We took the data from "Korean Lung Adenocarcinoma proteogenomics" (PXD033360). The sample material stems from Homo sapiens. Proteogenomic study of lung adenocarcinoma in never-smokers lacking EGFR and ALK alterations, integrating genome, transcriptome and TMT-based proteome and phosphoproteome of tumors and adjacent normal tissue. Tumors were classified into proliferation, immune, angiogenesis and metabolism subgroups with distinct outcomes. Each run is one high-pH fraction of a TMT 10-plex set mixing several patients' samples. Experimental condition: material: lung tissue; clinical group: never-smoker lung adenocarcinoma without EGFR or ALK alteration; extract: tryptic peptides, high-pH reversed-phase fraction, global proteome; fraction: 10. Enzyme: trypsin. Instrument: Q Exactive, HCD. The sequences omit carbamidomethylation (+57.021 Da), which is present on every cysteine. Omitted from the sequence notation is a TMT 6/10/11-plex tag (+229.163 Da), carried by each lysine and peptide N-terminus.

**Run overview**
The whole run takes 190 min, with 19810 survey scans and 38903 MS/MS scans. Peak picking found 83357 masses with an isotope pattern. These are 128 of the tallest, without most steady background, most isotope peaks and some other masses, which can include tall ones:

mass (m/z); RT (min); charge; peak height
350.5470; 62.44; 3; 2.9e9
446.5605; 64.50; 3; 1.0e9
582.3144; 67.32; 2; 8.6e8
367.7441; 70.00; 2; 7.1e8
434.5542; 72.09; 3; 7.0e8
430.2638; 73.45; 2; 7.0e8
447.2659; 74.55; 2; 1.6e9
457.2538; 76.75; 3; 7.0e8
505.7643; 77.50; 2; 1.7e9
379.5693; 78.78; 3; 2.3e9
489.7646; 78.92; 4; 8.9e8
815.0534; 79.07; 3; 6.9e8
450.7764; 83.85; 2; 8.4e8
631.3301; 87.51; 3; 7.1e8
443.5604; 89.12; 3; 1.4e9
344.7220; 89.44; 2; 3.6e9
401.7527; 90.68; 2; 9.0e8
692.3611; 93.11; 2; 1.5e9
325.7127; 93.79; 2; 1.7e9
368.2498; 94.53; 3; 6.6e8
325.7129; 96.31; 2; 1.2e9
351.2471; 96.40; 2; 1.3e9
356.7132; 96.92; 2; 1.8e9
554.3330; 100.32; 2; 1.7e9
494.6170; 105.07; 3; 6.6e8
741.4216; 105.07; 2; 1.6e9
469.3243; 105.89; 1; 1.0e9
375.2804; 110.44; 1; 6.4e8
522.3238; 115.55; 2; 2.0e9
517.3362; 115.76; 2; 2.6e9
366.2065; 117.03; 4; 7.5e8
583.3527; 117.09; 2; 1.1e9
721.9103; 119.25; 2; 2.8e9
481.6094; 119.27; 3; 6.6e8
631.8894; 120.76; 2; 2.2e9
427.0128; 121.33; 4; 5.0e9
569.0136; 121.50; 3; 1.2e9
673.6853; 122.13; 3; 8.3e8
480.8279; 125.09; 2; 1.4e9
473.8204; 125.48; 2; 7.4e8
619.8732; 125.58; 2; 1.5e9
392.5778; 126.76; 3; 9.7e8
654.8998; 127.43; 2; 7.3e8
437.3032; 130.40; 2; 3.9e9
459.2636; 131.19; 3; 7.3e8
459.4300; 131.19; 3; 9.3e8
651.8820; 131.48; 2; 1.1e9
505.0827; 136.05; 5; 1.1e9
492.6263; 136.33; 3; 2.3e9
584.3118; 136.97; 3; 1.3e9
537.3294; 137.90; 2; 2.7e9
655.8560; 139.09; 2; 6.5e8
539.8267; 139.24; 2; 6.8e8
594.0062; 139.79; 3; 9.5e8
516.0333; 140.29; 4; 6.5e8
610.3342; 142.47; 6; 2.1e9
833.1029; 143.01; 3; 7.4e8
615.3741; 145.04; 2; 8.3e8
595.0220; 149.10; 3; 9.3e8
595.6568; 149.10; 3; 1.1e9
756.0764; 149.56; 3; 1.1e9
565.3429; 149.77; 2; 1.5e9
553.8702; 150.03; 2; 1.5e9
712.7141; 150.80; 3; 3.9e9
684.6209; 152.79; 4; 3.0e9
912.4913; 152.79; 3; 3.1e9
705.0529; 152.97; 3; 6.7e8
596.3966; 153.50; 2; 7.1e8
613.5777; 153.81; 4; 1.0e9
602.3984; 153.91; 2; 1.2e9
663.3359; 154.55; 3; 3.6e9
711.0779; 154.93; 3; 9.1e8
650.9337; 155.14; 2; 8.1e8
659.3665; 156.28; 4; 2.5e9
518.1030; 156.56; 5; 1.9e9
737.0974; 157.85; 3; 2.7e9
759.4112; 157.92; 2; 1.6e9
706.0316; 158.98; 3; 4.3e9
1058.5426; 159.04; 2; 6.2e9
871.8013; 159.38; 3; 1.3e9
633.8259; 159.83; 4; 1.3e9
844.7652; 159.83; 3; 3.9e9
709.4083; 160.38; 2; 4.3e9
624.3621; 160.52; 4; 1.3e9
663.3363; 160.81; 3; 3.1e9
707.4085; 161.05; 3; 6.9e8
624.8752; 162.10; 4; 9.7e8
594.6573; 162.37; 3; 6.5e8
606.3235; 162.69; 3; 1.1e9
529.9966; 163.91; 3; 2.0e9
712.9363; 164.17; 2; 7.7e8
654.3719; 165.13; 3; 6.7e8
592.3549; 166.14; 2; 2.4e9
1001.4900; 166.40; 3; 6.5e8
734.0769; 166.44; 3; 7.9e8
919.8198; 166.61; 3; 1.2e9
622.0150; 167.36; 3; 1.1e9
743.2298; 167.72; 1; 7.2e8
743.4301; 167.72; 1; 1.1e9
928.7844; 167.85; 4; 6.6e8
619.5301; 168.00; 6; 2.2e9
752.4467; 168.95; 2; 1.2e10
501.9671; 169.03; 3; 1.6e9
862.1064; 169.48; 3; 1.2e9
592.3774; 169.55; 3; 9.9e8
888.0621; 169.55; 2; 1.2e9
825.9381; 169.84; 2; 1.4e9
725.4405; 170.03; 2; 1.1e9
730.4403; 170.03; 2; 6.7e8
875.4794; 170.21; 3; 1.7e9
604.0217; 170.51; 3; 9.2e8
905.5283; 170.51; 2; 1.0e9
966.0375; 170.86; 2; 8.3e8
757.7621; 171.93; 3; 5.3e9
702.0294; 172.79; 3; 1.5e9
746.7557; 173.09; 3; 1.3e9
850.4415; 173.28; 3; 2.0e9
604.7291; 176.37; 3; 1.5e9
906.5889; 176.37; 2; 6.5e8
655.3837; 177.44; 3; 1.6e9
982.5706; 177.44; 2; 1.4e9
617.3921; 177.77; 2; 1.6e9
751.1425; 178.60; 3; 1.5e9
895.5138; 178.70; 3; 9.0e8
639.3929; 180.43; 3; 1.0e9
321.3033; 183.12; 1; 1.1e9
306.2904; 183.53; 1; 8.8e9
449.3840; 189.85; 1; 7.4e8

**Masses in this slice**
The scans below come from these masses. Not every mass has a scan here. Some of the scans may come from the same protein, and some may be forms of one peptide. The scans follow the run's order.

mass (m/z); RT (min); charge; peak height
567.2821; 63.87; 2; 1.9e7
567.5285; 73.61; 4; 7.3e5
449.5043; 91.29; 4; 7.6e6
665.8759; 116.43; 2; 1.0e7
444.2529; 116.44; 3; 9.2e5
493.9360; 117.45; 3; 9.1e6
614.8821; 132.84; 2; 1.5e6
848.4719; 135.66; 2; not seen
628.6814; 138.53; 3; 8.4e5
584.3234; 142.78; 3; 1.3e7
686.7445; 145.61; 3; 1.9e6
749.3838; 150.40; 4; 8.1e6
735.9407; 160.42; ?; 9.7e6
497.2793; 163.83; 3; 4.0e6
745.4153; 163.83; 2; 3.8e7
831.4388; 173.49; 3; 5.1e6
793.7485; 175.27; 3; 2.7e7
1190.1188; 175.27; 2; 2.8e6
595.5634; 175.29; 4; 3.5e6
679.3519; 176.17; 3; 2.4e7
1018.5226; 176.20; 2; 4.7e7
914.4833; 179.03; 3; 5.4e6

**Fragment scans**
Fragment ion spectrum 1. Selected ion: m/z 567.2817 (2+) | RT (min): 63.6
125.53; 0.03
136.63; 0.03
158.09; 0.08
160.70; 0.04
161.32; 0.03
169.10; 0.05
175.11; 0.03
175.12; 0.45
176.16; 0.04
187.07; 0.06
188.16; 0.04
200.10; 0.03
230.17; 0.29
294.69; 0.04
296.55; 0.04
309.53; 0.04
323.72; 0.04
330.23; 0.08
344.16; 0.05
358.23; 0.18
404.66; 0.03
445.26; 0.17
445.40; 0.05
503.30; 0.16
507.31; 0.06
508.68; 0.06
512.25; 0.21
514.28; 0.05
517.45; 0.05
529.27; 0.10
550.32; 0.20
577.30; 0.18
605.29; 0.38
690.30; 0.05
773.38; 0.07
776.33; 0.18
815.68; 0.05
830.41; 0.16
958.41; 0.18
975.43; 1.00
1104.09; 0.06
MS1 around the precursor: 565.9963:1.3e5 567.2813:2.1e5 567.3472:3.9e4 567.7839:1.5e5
Peak assignments:
158.09 → y1-NH3
169.10 → int(PA)
175.12 → y1
187.07 → int(GE)
230.17 → cleaved tag
330.23 → a1
344.16 → y3-NH3
358.23 → b1
445.26 → b2
512.25 → y5-NH3
529.27 → y5
577.30 → a3
605.29 → b3
773.38 → b5
776.33 → y7
830.41 → b6
Rank 1: QSCPAGER (very high)

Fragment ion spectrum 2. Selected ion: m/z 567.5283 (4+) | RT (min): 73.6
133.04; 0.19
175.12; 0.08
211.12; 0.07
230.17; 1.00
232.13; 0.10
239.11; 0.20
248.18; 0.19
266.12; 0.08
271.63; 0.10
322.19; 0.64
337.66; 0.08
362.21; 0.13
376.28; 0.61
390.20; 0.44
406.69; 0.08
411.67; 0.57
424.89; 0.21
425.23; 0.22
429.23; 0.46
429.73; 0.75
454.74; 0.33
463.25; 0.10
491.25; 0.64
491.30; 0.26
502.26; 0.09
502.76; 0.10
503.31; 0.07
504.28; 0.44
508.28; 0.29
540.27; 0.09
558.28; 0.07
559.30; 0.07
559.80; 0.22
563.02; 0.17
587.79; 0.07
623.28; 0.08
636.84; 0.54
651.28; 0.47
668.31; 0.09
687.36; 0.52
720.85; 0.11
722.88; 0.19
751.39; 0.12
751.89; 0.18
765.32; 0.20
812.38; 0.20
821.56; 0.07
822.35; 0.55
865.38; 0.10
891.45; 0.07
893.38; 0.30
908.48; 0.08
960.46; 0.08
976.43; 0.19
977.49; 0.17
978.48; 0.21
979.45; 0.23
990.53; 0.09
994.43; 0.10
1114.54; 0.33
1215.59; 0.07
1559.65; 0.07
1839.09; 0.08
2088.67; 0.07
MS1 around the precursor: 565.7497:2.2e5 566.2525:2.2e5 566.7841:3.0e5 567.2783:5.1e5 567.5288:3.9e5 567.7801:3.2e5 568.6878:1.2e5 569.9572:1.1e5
Peak assignments:
133.04 → Imm-C(cam)
211.12 → int(TH-CO)
230.17 → cleaved tag
239.11 → int(TH)
266.12 → int(HQ)
362.21 → a1
376.28 → y1
390.20 → b1
424.89 → y8^3+
425.23 → y8^3+ M+1
454.74 → y5^2+
463.25 → a2
491.25 → b2
491.30 → y2
504.28 → y6^2+
559.30 → y7-H2O^2+
559.80 → y7-NH3^2+
563.02 → p-NH3^4+
623.28 → a3
636.84 → y8^2+
651.28 → b3
687.36 → y9^2+
722.88 → y10^2+
751.39 → y11^2+
751.89 → y11^2+ M+1
765.32 → b4
822.35 → b5
865.38 → a6
891.45 → y5-NH3
893.38 → b6
908.48 → y5
994.43 → b7
Rank 1: CTCNGATHQVTCRDK at M+1 (very high)

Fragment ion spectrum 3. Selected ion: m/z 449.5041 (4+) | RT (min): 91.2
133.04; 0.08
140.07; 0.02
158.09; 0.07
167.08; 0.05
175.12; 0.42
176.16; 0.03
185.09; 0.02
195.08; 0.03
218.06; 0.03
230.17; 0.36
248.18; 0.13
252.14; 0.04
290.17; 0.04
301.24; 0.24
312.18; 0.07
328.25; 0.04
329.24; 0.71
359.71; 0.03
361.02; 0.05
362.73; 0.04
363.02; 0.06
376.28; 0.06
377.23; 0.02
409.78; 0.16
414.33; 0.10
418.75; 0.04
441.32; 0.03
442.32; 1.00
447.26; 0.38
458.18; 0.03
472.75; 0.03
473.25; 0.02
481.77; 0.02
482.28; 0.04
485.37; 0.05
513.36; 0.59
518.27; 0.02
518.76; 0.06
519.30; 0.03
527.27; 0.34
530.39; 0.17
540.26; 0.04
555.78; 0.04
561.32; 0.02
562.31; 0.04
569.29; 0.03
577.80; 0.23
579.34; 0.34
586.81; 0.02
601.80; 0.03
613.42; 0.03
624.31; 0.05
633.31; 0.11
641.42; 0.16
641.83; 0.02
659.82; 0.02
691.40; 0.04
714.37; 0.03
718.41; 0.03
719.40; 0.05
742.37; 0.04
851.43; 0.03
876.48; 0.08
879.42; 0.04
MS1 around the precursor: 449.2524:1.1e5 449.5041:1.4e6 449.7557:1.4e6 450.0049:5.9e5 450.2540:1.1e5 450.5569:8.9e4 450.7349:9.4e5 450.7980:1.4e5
Peak assignments:
133.04 → Imm-C(cam)
158.09 → y1-NH3
175.12 → y1
218.06 → int(CG)
230.17 → cleaved tag
290.17 → y5^2+
301.24 → a1
312.18 → y2
329.24 → b1
359.71 → y6-NH3^2+
414.33 → a2
418.75 → y7^2+
442.32 → b2
447.26 → y8^2+
482.28 → y4
485.37 → a3
513.36 → b3
518.27 → y9-H2O^2+
518.76 → y9-NH3^2+
527.27 → y9^2+
562.31 → y5-NH3
569.29 → y10-NH3^2+
577.80 → y10^2+
579.34 → y5
613.42 → a4
633.31 → y11-NH3^2+
641.42 → b4
641.83 → y11^2+
718.41 → y6-NH3
876.48 → y8-NH3
Rank 1: VLAQTCGTRPGLHR (very high)

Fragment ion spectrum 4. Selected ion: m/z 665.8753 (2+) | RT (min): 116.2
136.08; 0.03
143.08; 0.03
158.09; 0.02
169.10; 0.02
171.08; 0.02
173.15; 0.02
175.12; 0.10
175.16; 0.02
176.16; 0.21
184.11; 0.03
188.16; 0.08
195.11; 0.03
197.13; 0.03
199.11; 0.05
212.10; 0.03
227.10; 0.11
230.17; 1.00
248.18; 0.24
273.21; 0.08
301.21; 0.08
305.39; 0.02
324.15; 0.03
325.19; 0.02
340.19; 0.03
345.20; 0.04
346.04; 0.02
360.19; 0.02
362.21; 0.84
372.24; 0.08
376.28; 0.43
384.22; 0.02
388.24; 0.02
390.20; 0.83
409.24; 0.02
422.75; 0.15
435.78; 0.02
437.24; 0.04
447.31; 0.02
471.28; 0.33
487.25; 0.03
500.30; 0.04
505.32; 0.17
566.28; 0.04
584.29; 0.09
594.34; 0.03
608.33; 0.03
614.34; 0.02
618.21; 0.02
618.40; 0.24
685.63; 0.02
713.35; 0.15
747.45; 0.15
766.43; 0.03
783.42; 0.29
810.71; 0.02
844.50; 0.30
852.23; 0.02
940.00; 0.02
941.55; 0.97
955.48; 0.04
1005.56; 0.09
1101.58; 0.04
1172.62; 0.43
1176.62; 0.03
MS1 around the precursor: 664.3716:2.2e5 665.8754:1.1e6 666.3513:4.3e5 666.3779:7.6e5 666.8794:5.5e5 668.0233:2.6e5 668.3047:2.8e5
Peak assignments:
195.11 → int(PP)
199.11 → int(PE-CO)
227.10 → int(PE)
230.17 → cleaved tag
324.15 → int(PPE)
340.19 → int(PEL)
362.21 → a1
376.28 → y1
390.20 → b1
422.75 → y5^2+
437.24 → int(PPEL)
471.28 → y6^2+
487.25 → b2
505.32 → y2
566.28 → int(PPELE)
618.40 → y3
713.35 → b4
747.45 → y4
844.50 → y5
941.55 → y6
955.48 → b6
Rank 1: CPPELEK (very high)

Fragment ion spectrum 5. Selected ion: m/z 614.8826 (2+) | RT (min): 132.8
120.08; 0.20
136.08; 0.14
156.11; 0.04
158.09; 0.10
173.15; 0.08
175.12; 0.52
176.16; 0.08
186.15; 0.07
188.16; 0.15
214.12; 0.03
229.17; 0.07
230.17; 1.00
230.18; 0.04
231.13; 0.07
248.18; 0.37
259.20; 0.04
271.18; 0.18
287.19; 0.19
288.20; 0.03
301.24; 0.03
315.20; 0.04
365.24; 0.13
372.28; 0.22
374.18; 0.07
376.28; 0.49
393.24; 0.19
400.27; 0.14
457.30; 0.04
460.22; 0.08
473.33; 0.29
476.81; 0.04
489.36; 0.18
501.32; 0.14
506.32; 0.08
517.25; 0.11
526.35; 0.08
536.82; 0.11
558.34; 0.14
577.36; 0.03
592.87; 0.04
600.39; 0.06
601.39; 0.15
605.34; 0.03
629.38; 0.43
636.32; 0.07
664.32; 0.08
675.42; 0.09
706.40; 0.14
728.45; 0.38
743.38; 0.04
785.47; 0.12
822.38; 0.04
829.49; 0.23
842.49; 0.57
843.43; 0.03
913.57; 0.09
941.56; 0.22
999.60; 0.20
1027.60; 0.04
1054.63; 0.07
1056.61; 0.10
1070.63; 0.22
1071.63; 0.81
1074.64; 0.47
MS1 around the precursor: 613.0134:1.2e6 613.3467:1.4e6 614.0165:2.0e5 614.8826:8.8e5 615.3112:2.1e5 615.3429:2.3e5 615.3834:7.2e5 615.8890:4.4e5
Peak assignments:
158.09 → y1-NH3
175.12 → y1
214.12 → int(VGG)
230.17 → cleaved tag
259.20 → a1
271.18 → y2-NH3
287.19 → b1
288.20 → y2
372.28 → a2
400.27 → b2
473.33 → a3
501.32 → b3
558.34 → b4
600.39 → y6
601.39 → a5
629.38 → b5
728.45 → b6
785.47 → b7
829.49 → y9
842.49 → b8
913.57 → a9
941.56 → b9
Rank 1: GLTGAVGGVIR (very high)

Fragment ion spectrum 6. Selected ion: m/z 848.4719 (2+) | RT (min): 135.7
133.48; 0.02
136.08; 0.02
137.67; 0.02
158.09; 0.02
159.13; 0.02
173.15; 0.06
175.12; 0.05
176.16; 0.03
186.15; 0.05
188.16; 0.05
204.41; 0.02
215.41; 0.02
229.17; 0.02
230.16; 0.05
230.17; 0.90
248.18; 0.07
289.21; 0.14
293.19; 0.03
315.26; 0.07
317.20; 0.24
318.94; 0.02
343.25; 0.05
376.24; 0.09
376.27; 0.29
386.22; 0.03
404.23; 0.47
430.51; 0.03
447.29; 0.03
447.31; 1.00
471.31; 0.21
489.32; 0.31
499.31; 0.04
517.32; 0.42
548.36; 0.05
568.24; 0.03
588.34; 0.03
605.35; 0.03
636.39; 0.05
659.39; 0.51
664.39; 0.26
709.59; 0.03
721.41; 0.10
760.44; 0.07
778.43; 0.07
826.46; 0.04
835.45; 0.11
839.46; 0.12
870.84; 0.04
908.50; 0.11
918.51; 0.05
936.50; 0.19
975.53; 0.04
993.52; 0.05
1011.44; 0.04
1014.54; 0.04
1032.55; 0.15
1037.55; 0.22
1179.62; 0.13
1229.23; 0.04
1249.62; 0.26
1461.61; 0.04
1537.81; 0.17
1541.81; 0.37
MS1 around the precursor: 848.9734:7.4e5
Peak assignments:
230.17 → cleaved tag
289.21 → a1
317.20 → b1
376.24 → a2
376.27 → y1
386.22 → b2-H2O
404.23 → b2
447.31 → y2
489.32 → a3
499.31 → b3-H2O
517.32 → b3
636.39 → a4
659.39 → y4
664.39 → b4
721.41 → b5
760.44 → y5
778.43 → b6
835.45 → b7
839.46 → p-H2O^2+
908.50 → a8
918.51 → y7
936.50 → b8
975.53 → y8
1014.54 → y9-H2O
1032.55 → y9
1037.55 → b9
1179.62 → y10
1249.62 → b11
Rank 1: SSLFGGGTTPDAK (very high)

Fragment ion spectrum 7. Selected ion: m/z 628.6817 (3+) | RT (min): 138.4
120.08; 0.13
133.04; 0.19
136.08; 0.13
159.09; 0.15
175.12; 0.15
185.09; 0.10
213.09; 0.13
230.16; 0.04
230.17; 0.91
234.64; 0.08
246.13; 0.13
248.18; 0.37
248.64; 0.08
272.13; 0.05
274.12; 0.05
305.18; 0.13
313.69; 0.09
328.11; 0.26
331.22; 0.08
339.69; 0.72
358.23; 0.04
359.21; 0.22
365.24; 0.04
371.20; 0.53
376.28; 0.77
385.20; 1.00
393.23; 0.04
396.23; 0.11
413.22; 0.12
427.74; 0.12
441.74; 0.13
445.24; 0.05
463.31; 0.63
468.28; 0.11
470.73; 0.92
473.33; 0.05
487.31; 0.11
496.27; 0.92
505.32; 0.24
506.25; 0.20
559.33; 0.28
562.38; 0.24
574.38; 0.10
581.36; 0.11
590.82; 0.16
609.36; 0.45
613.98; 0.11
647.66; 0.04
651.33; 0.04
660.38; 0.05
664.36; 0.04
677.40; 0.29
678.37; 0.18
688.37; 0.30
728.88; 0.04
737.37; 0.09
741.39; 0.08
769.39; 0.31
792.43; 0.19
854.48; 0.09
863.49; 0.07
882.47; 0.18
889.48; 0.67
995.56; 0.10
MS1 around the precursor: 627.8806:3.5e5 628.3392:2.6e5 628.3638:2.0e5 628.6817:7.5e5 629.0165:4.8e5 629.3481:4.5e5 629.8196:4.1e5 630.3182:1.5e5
Peak assignments:
133.04 → Imm-C(cam)
185.09 → int(PD-CO)
213.09 → int(PD)
230.17 → cleaved tag
246.13 → int(IC-CO)
248.64 → b2^2+
274.12 → int(IC)
305.18 → b3^2+
328.11 → int(PDD)
331.22 → a1
359.21 → b1
376.28 → y1
385.20 → b4^2+
441.74 → b5^2+
445.24 → y6^2+
463.31 → y2
468.28 → a2
496.27 → b2
562.38 → y3
581.36 → a3
609.36 → b3
660.38 → y4-NH3
677.40 → y4
741.39 → a4
769.39 → b4
792.43 → y5
854.48 → a5
882.47 → b5
889.48 → y6
995.56 → b6
Rank 1: EHICLLPDDVSK (very high)

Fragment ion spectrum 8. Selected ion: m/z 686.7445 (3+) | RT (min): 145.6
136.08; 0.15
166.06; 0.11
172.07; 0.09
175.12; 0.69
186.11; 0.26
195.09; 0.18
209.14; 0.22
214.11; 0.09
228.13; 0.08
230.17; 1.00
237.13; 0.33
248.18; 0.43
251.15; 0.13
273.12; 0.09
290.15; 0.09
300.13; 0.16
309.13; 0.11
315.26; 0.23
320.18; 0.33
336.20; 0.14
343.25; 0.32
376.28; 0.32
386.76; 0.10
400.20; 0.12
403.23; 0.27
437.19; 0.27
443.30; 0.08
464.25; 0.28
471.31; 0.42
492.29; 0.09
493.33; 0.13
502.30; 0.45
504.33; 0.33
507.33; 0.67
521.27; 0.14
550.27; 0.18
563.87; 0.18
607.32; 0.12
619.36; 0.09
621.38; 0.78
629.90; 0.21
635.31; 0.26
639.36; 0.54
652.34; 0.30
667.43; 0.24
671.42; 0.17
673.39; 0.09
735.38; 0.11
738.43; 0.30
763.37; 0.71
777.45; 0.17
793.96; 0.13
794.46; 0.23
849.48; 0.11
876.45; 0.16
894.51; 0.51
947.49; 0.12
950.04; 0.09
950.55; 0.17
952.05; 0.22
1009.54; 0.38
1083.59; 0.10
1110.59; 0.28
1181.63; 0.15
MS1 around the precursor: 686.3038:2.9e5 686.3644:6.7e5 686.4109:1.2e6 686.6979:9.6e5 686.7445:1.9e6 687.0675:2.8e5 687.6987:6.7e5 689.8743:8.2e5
Peak assignments:
136.08 → Imm-Y
230.17 → cleaved tag
315.26 → a1
343.25 → b1
376.28 → y1
471.31 → b2
504.33 → y2
619.36 → y3
667.43 → b4
777.45 → b11^2+
793.96 → y11^2+
794.46 → y11^2+ M+1
849.48 → y12-NH3^2+
Rank 1: IQPVPYRLELDQK at M+1 (very high)

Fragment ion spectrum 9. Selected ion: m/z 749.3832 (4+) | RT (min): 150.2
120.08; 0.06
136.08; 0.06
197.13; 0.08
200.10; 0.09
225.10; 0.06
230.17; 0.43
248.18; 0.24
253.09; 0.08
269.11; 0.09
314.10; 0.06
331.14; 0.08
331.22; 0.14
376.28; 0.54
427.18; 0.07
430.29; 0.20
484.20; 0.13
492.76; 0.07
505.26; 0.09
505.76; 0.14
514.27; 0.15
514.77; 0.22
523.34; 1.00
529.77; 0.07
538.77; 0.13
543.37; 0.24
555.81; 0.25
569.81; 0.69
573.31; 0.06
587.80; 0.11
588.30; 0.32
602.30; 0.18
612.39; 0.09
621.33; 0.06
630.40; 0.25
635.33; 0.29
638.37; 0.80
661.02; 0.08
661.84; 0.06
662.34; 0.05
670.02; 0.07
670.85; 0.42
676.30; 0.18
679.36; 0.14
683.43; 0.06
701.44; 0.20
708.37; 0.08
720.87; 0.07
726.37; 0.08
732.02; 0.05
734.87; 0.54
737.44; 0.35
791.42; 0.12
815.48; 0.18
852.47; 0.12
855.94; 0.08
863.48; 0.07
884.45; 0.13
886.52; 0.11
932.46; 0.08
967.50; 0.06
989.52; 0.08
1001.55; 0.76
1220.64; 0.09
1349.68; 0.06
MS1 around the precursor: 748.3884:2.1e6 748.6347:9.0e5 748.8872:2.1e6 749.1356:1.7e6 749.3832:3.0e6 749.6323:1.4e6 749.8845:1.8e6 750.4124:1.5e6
Peak assignments:
120.08 → Imm-F
200.10 → int(AQ)
225.10 → int(DH-CO)
230.17 → cleaved tag
253.09 → int(DH)
269.11 → int(HM)
331.14 → int(MAQ)
331.22 → b1
376.28 → y1
430.29 → b2
523.34 → y2
543.37 → b3
569.81 → b9^2+
612.39 → b4-H2O
630.40 → b4
635.33 → b10^2+
638.37 → y3
661.84 → b11-H2O^2+
662.34 → b11-NH3^2+
670.85 → b11^2+
683.43 → b5-H2O
701.44 → b5
726.37 → b12-NH3^2+
734.87 → b12^2+
737.44 → y4
791.42 → b13^2+
815.48 → b6
852.47 → y5
855.94 → b14^2+
884.45 → b15^2+
886.52 → b7
967.50 → y6
1001.55 → b8
1220.64 → y9-CH4SO
1349.68 → y10-CH4SO
Rank 1: TVLSANADHMAQIEGLM(+15.99)DDVDFK (high)

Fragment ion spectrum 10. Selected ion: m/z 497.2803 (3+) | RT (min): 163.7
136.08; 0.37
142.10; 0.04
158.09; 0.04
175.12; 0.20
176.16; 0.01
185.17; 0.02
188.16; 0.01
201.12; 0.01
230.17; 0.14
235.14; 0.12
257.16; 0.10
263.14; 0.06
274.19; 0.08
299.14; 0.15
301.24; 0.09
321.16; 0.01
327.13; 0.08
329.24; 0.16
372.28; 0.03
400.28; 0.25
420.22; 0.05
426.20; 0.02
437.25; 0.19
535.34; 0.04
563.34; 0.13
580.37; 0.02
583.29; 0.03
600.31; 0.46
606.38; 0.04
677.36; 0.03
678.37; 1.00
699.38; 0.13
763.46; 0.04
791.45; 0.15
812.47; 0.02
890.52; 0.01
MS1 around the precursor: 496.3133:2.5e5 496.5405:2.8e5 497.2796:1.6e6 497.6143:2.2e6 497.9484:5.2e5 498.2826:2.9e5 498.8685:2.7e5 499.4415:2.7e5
Peak assignments:
136.08 → Imm-Y
158.09 → y1-NH3
175.12 → y1
230.17 → cleaved tag
235.14 → int(VY-CO)
257.16 → y2-NH3
263.14 → int(VY)
274.19 → y2
299.14 → int(YY-CO)
301.24 → a1
327.13 → int(YY)
329.24 → b1
372.28 → a2
400.28 → b2
420.22 → y3-NH3
426.20 → int(VYY)
437.25 → y3
535.34 → a3
563.34 → b3
583.29 → y4-NH3
600.31 → y4
678.37 → b4
699.38 → y5
763.46 → a5
791.45 → b5
812.47 → y6
890.52 → b6
Rank 1: VAYDLVYYVR (very high)

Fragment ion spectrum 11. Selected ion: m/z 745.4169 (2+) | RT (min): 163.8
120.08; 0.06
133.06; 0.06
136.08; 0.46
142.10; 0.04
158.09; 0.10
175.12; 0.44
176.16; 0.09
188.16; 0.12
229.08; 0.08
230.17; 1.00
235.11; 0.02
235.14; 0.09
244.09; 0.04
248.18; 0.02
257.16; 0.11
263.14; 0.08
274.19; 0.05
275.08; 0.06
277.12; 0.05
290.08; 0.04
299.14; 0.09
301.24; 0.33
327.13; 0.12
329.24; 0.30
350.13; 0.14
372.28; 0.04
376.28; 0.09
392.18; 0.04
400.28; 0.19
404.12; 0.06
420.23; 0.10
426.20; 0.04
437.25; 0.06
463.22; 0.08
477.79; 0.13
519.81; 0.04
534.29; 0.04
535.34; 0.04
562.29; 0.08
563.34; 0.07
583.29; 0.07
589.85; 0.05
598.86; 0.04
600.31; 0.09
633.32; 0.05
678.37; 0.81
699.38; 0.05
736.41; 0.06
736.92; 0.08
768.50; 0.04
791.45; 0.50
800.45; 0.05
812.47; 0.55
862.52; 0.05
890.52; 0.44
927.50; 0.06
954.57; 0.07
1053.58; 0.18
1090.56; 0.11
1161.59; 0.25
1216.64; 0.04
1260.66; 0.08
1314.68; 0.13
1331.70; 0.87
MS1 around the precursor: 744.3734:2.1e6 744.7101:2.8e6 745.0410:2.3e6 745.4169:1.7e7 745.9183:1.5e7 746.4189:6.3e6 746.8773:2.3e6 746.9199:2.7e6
Same neutral mass as scan 10, in a different charge state and at about the same time. Shared peaks include that scan's b5, b6, y1, y2, y3, y4, y5 and y6.
Peak assignments:
136.08 → Imm-Y
158.09 → y1-NH3
175.12 → y1
230.17 → cleaved tag
235.11 → int(AY)
235.14 → int(VY-CO)
257.16 → y2-NH3
263.14 → int(VY)
274.19 → y2
299.14 → int(YY-CO)
301.24 → a1
327.13 → int(YY)
329.24 → b1
350.13 → int(AYD)
372.28 → a2
392.18 → int(YDL)
400.28 → b2
420.23 → y3-NH3
426.20 → int(VYY)
437.25 → y3
463.22 → int(AYDL)
535.34 → a3
563.34 → b3
583.29 → y4-NH3
600.31 → y4
678.37 → b4
699.38 → y5
736.41 → p-H2O^2+
736.92 → p-H2O^2+ M+1
791.45 → b5
812.47 → y6
862.52 → a6
890.52 → b6
927.50 → y7
1053.58 → b7
1090.56 → y8
1161.59 → y9
1216.64 → b8
Rank 1: VAYDLVYYVR (very high)

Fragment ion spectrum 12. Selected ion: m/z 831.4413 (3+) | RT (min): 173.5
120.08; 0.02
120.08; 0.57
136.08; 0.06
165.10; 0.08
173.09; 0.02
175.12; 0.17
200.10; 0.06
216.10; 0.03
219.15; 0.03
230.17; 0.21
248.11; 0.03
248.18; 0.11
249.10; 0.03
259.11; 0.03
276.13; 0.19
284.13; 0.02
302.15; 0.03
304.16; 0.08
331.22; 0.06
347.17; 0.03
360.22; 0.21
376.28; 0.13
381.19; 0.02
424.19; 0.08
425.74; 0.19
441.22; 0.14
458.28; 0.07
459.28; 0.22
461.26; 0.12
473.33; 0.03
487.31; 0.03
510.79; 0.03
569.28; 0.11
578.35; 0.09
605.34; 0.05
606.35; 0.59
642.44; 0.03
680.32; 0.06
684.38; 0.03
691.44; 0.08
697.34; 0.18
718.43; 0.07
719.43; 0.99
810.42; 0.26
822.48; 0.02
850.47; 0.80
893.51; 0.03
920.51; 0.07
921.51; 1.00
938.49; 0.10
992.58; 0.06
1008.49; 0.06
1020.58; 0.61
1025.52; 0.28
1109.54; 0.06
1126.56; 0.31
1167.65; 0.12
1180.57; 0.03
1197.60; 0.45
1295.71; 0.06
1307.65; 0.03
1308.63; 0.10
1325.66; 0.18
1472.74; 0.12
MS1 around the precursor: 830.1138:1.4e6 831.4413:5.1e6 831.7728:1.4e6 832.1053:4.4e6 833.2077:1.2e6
Peak assignments:
120.08 → Imm-F
173.09 → int(AT)
175.12 → y1
200.10 → int(QA)
216.10 → int(SQ)
230.17 → cleaved tag
276.13 → int(QF)
302.15 → int(MAV)
304.16 → y2
331.22 → b1
347.17 → int(FQA)
424.19 → y3-NH3
441.22 → y3
459.28 → b2
569.28 → y4
578.35 → a3
606.35 → b3
680.32 → y5-NH3
691.44 → a4
697.34 → y5
719.43 → b4
810.42 → y6
822.48 → a5
850.47 → b5
893.51 → a6
921.51 → b6
938.49 → y7
992.58 → a7
1008.49 → y8-NH3
1020.58 → b7
1025.52 → y8
1109.54 → y9-NH3
1126.56 → y9
1167.65 → b8
1180.57 → y10-NH3
1197.60 → y10
1295.71 → b9
1307.65 → y11-H2O
1308.63 → y11-NH3
1325.66 → y11
1472.74 → y12
Rank 1: TQFLMAVFQATSQIQQHER (high)

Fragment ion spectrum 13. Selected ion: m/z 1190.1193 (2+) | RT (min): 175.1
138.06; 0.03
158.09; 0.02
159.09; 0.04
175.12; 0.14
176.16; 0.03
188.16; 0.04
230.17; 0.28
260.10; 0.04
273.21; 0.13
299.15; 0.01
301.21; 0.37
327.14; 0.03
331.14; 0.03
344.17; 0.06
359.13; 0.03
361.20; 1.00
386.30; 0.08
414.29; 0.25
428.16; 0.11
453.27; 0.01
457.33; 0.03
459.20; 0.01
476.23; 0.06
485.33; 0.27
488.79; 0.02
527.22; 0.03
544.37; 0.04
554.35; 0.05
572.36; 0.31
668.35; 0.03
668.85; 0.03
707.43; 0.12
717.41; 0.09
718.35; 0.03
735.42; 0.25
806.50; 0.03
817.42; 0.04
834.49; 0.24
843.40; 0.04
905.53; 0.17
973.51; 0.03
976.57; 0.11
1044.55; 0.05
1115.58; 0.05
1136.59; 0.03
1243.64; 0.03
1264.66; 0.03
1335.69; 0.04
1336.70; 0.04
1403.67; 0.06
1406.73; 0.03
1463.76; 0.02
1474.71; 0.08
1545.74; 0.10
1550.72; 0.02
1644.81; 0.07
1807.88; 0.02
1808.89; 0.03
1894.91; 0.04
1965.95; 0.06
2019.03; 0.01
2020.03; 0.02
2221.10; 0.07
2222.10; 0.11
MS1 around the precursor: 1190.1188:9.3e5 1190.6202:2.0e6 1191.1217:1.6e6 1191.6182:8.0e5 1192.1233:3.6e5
Peak assignments:
158.09 → y1-NH3
159.09 → Imm-W
175.12 → y1
230.17 → cleaved tag
273.21 → a1
301.21 → b1
344.17 → y2-NH3
361.20 → y2
386.30 → a2
414.29 → b2
457.33 → a3
459.20 → y3-NH3
476.23 → y3
485.33 → b3
544.37 → a4
554.35 → b4-H2O
572.36 → b4
707.43 → a5
717.41 → b5-H2O
718.35 → y5
735.42 → b5
806.50 → a6
817.42 → y6
834.49 → b6
905.53 → b7
973.51 → y8
976.57 → b8
1044.55 → y9
1115.58 → y10
1136.59 → b9
1243.64 → y11
1264.66 → b10
1335.69 → b11
1336.70 → b11 M+1
1403.67 → y12
1406.73 → b12
1463.76 → b13
1474.71 → y13
1545.74 → y14
1644.81 → y15
1807.88 → y16
1808.89 → y16 M+1
1894.91 → y17
1965.95 → y18
2019.03 → b18
2020.03 → b18 M+1
Rank 1: ALASYVAACQAAGVVIEDWR (very high)

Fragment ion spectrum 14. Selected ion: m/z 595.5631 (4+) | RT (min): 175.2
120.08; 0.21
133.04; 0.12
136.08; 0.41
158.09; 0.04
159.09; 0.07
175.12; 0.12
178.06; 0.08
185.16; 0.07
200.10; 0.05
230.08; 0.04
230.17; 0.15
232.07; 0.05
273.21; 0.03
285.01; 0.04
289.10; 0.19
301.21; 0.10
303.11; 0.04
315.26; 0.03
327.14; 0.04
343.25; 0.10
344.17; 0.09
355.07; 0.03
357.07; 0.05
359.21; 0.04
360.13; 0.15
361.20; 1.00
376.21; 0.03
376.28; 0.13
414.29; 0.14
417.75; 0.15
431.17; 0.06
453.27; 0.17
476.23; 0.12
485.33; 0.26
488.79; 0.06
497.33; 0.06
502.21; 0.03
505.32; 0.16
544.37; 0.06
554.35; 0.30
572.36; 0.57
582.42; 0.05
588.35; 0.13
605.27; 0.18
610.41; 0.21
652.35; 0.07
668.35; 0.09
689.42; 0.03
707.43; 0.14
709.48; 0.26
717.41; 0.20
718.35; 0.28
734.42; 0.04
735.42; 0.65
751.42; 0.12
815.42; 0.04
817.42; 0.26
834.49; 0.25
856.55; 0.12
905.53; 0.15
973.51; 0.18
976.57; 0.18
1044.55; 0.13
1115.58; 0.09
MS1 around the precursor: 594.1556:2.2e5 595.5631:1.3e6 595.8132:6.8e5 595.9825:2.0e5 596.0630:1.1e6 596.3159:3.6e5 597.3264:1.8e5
Same neutral mass as scan 13, in a different charge state and at about the same time. Recurring here: that scan's y1, y2, y3, y5, y6, y8, y9 and y10.
Peak assignments:
133.04 → Imm-C(cam)
136.08 → Imm-Y
158.09 → y1-NH3
159.09 → Imm-W
175.12 → y1
200.10 → int(QA)
230.17 → cleaved tag
232.07 → int(AC)
273.21 → a1
289.10 → int(CQ)
301.21 → b1
303.11 → int(AAC)
344.17 → y2-NH3
360.13 → int(ACQ)
361.20 → y2
414.29 → b2
431.17 → int(AACQ)
476.23 → y3
485.33 → b3
544.37 → a4
554.35 → b4-H2O
572.36 → b4
605.27 → y4
707.43 → a5
717.41 → b5-H2O
718.35 → y5
735.42 → b5
817.42 → y6
834.49 → b6
905.53 → b7
973.51 → y8
976.57 → b8
1044.55 → y9
1115.58 → y10
Rank 1: ALASYVAACQAAGVVIEDWR (very high)

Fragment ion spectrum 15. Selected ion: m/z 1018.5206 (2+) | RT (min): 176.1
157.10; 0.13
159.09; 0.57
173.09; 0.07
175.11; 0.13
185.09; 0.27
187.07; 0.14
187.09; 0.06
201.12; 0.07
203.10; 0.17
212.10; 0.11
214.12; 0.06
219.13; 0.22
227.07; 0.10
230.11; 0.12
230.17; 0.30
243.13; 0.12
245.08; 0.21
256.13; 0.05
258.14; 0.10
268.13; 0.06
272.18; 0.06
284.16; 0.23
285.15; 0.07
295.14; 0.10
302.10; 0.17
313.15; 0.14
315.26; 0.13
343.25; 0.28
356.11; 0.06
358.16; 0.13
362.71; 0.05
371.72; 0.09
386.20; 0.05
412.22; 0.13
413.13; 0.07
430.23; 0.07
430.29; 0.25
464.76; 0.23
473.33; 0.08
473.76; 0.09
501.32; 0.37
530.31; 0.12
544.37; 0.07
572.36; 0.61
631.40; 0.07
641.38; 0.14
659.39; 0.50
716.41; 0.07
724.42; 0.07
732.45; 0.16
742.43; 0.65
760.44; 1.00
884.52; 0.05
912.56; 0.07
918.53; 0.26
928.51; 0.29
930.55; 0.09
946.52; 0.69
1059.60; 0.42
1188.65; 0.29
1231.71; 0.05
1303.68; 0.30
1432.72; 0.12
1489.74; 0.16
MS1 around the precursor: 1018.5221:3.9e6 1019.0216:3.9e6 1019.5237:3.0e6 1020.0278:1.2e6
Peak assignments:
157.10 → int(GV)
159.09 → Imm-W
173.09 → int(AT)
175.11 → int(TT-CO)
185.09 → int(TT-H2O)
187.07 → int(EG)
201.12 → y2-H2O
203.10 → int(TT)
212.10 → int(SAA-H2O)
214.12 → int(GVG)
219.13 → y2
227.07 → int(ED-H2O)
230.11 → int(SAA)
230.17 → cleaved tag
243.13 → int(LE)
245.08 → int(ED)
285.15 → int(GVGA)
302.10 → int(DEG)
315.26 → a1
343.25 → b1
358.16 → int(LED)
430.23 → y5-H2O
430.29 → b2
473.33 → a3
501.32 → b3
544.37 → a4
572.36 → b4
631.40 → a5
641.38 → b5-H2O
659.39 → b5
732.45 → a6
742.43 → b6-H2O
760.44 → b6
918.53 → a7
928.51 → b7-H2O
946.52 → b7
1059.60 → b8
1188.65 → b9
1303.68 → b10
1432.72 → b11
1489.74 → b12
Rank 1: LSAASTWLEDEGVGATTV (very high)

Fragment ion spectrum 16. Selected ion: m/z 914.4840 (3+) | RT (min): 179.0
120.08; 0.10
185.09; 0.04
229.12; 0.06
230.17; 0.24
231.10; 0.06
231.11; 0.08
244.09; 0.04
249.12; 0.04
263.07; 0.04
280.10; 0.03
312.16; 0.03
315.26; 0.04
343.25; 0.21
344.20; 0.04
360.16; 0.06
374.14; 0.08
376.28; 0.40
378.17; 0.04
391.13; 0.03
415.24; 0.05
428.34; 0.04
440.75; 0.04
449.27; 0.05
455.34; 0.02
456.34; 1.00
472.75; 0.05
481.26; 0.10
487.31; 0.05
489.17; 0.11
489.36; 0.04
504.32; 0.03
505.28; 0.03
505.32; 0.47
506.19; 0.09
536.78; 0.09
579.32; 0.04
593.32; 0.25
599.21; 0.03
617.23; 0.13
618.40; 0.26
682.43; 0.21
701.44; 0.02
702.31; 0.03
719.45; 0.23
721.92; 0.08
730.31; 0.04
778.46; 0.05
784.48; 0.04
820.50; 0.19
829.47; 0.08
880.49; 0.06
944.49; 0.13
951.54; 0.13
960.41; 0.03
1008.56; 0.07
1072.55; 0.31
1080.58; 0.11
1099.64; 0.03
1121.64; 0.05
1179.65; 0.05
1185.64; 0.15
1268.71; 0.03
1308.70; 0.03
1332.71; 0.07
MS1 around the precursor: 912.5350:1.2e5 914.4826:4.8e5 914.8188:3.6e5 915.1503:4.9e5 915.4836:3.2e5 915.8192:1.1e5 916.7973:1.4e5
Peak assignments:
120.08 → Imm-F
229.12 → int(EV)
230.17 → cleaved tag
231.10 → int(TE)
231.11 → int(FT-H2O)
244.09 → int(DQ)
249.12 → int(FT)
263.07 → int(M(+15.99)D)
315.26 → a1
343.25 → b1
360.16 → int(FTE-H2O)
374.14 → int(PEM(+15.99))
376.28 → y1
378.17 → int(FTE)
391.13 → int(M(+15.99)DQ)
428.34 → a2
456.34 → b2
487.31 → y2-H2O
489.17 → int(PEM(+15.99)D)
505.32 → y2
617.23 → int(PEM(+15.99)DQ)
618.40 → y3
682.43 → b4
701.44 → y4-H2O
719.45 → y4
730.31 → int(PEM(+15.99)DQI)
820.50 → y5
829.47 → b5
880.49 → b6-CH4SO
944.49 → b6
951.54 → y6
1008.56 → b7-CH4SO
1072.55 → b7
1080.58 → y7
1121.64 → b8-CH4SO
1179.65 → y8
1185.64 → b8
1268.71 → b9-CH4SO
1308.70 → y9
1332.71 → b9
Rank 1: LIPEM(+15.99)DQIFTEVEMTTLEK (very high)

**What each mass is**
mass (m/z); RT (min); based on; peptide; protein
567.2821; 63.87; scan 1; QSCPAGER; FCGBP
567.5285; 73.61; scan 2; CTCNGATHQVTCRDK at M+1; FCGBP
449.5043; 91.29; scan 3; VLAQTCGTRPGLHR; FCGBP
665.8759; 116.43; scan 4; CPPELEK; FCGBP
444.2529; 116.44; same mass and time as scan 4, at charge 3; CPPELEK; FCGBP
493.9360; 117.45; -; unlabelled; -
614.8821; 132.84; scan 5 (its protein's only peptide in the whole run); GLTGAVGGVIR; ATG2A (rests on one peptide)
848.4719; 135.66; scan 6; SSLFGGGTTPDAK; HYOU1
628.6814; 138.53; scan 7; EHICLLPDDVSK; SYNE1
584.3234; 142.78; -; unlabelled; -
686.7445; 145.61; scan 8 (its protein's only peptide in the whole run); IQPVPYRLELDQK at M+1; RCC1L (rests on one peptide)
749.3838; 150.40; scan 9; TVLSANADHMAQIEGLM(+15.99)DDVDFK; HYOU1
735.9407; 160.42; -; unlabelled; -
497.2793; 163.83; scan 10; VAYDLVYYVR; FCGBP
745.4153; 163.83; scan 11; VAYDLVYYVR; FCGBP
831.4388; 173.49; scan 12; TQFLMAVFQATSQIQQHER; SYNE1
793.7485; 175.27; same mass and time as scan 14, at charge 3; ALASYVAACQAAGVVIEDWR; FCGBP
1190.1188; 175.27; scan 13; ALASYVAACQAAGVVIEDWR; FCGBP
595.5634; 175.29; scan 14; ALASYVAACQAAGVVIEDWR; FCGBP
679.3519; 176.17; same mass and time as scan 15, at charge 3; LSAASTWLEDEGVGATTV; HYOU1
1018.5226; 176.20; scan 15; LSAASTWLEDEGVGATTV; HYOU1
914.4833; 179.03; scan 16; LIPEM(+15.99)DQIFTEVEMTTLEK; HYOU1

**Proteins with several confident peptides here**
- Scans 1, 2, 3, 4, 10, 11, 13 and 14: 6 peptides of IgGFc-binding protein (FCGBP, Q9Y6R7). These scans cover residues 824-846, 1277-1290, 1366-1375, 1447-1453 and 1922-1941 of its 5405 residues.
- Scans 6, 9, 15 and 16: 4 peptides of Hypoxia up-regulated protein 1 (HYOU1, Q9Y4L1). These scans cover residues 318-340, 582-594, 775-792 and 841-859 of its 999 residues.
- Scans 7 and 12: 2 peptides of Nesprin-1 (SYNE1, Q8NF91). These scans cover residues 4456-4474 and 4480-4491 of its 8797 residues.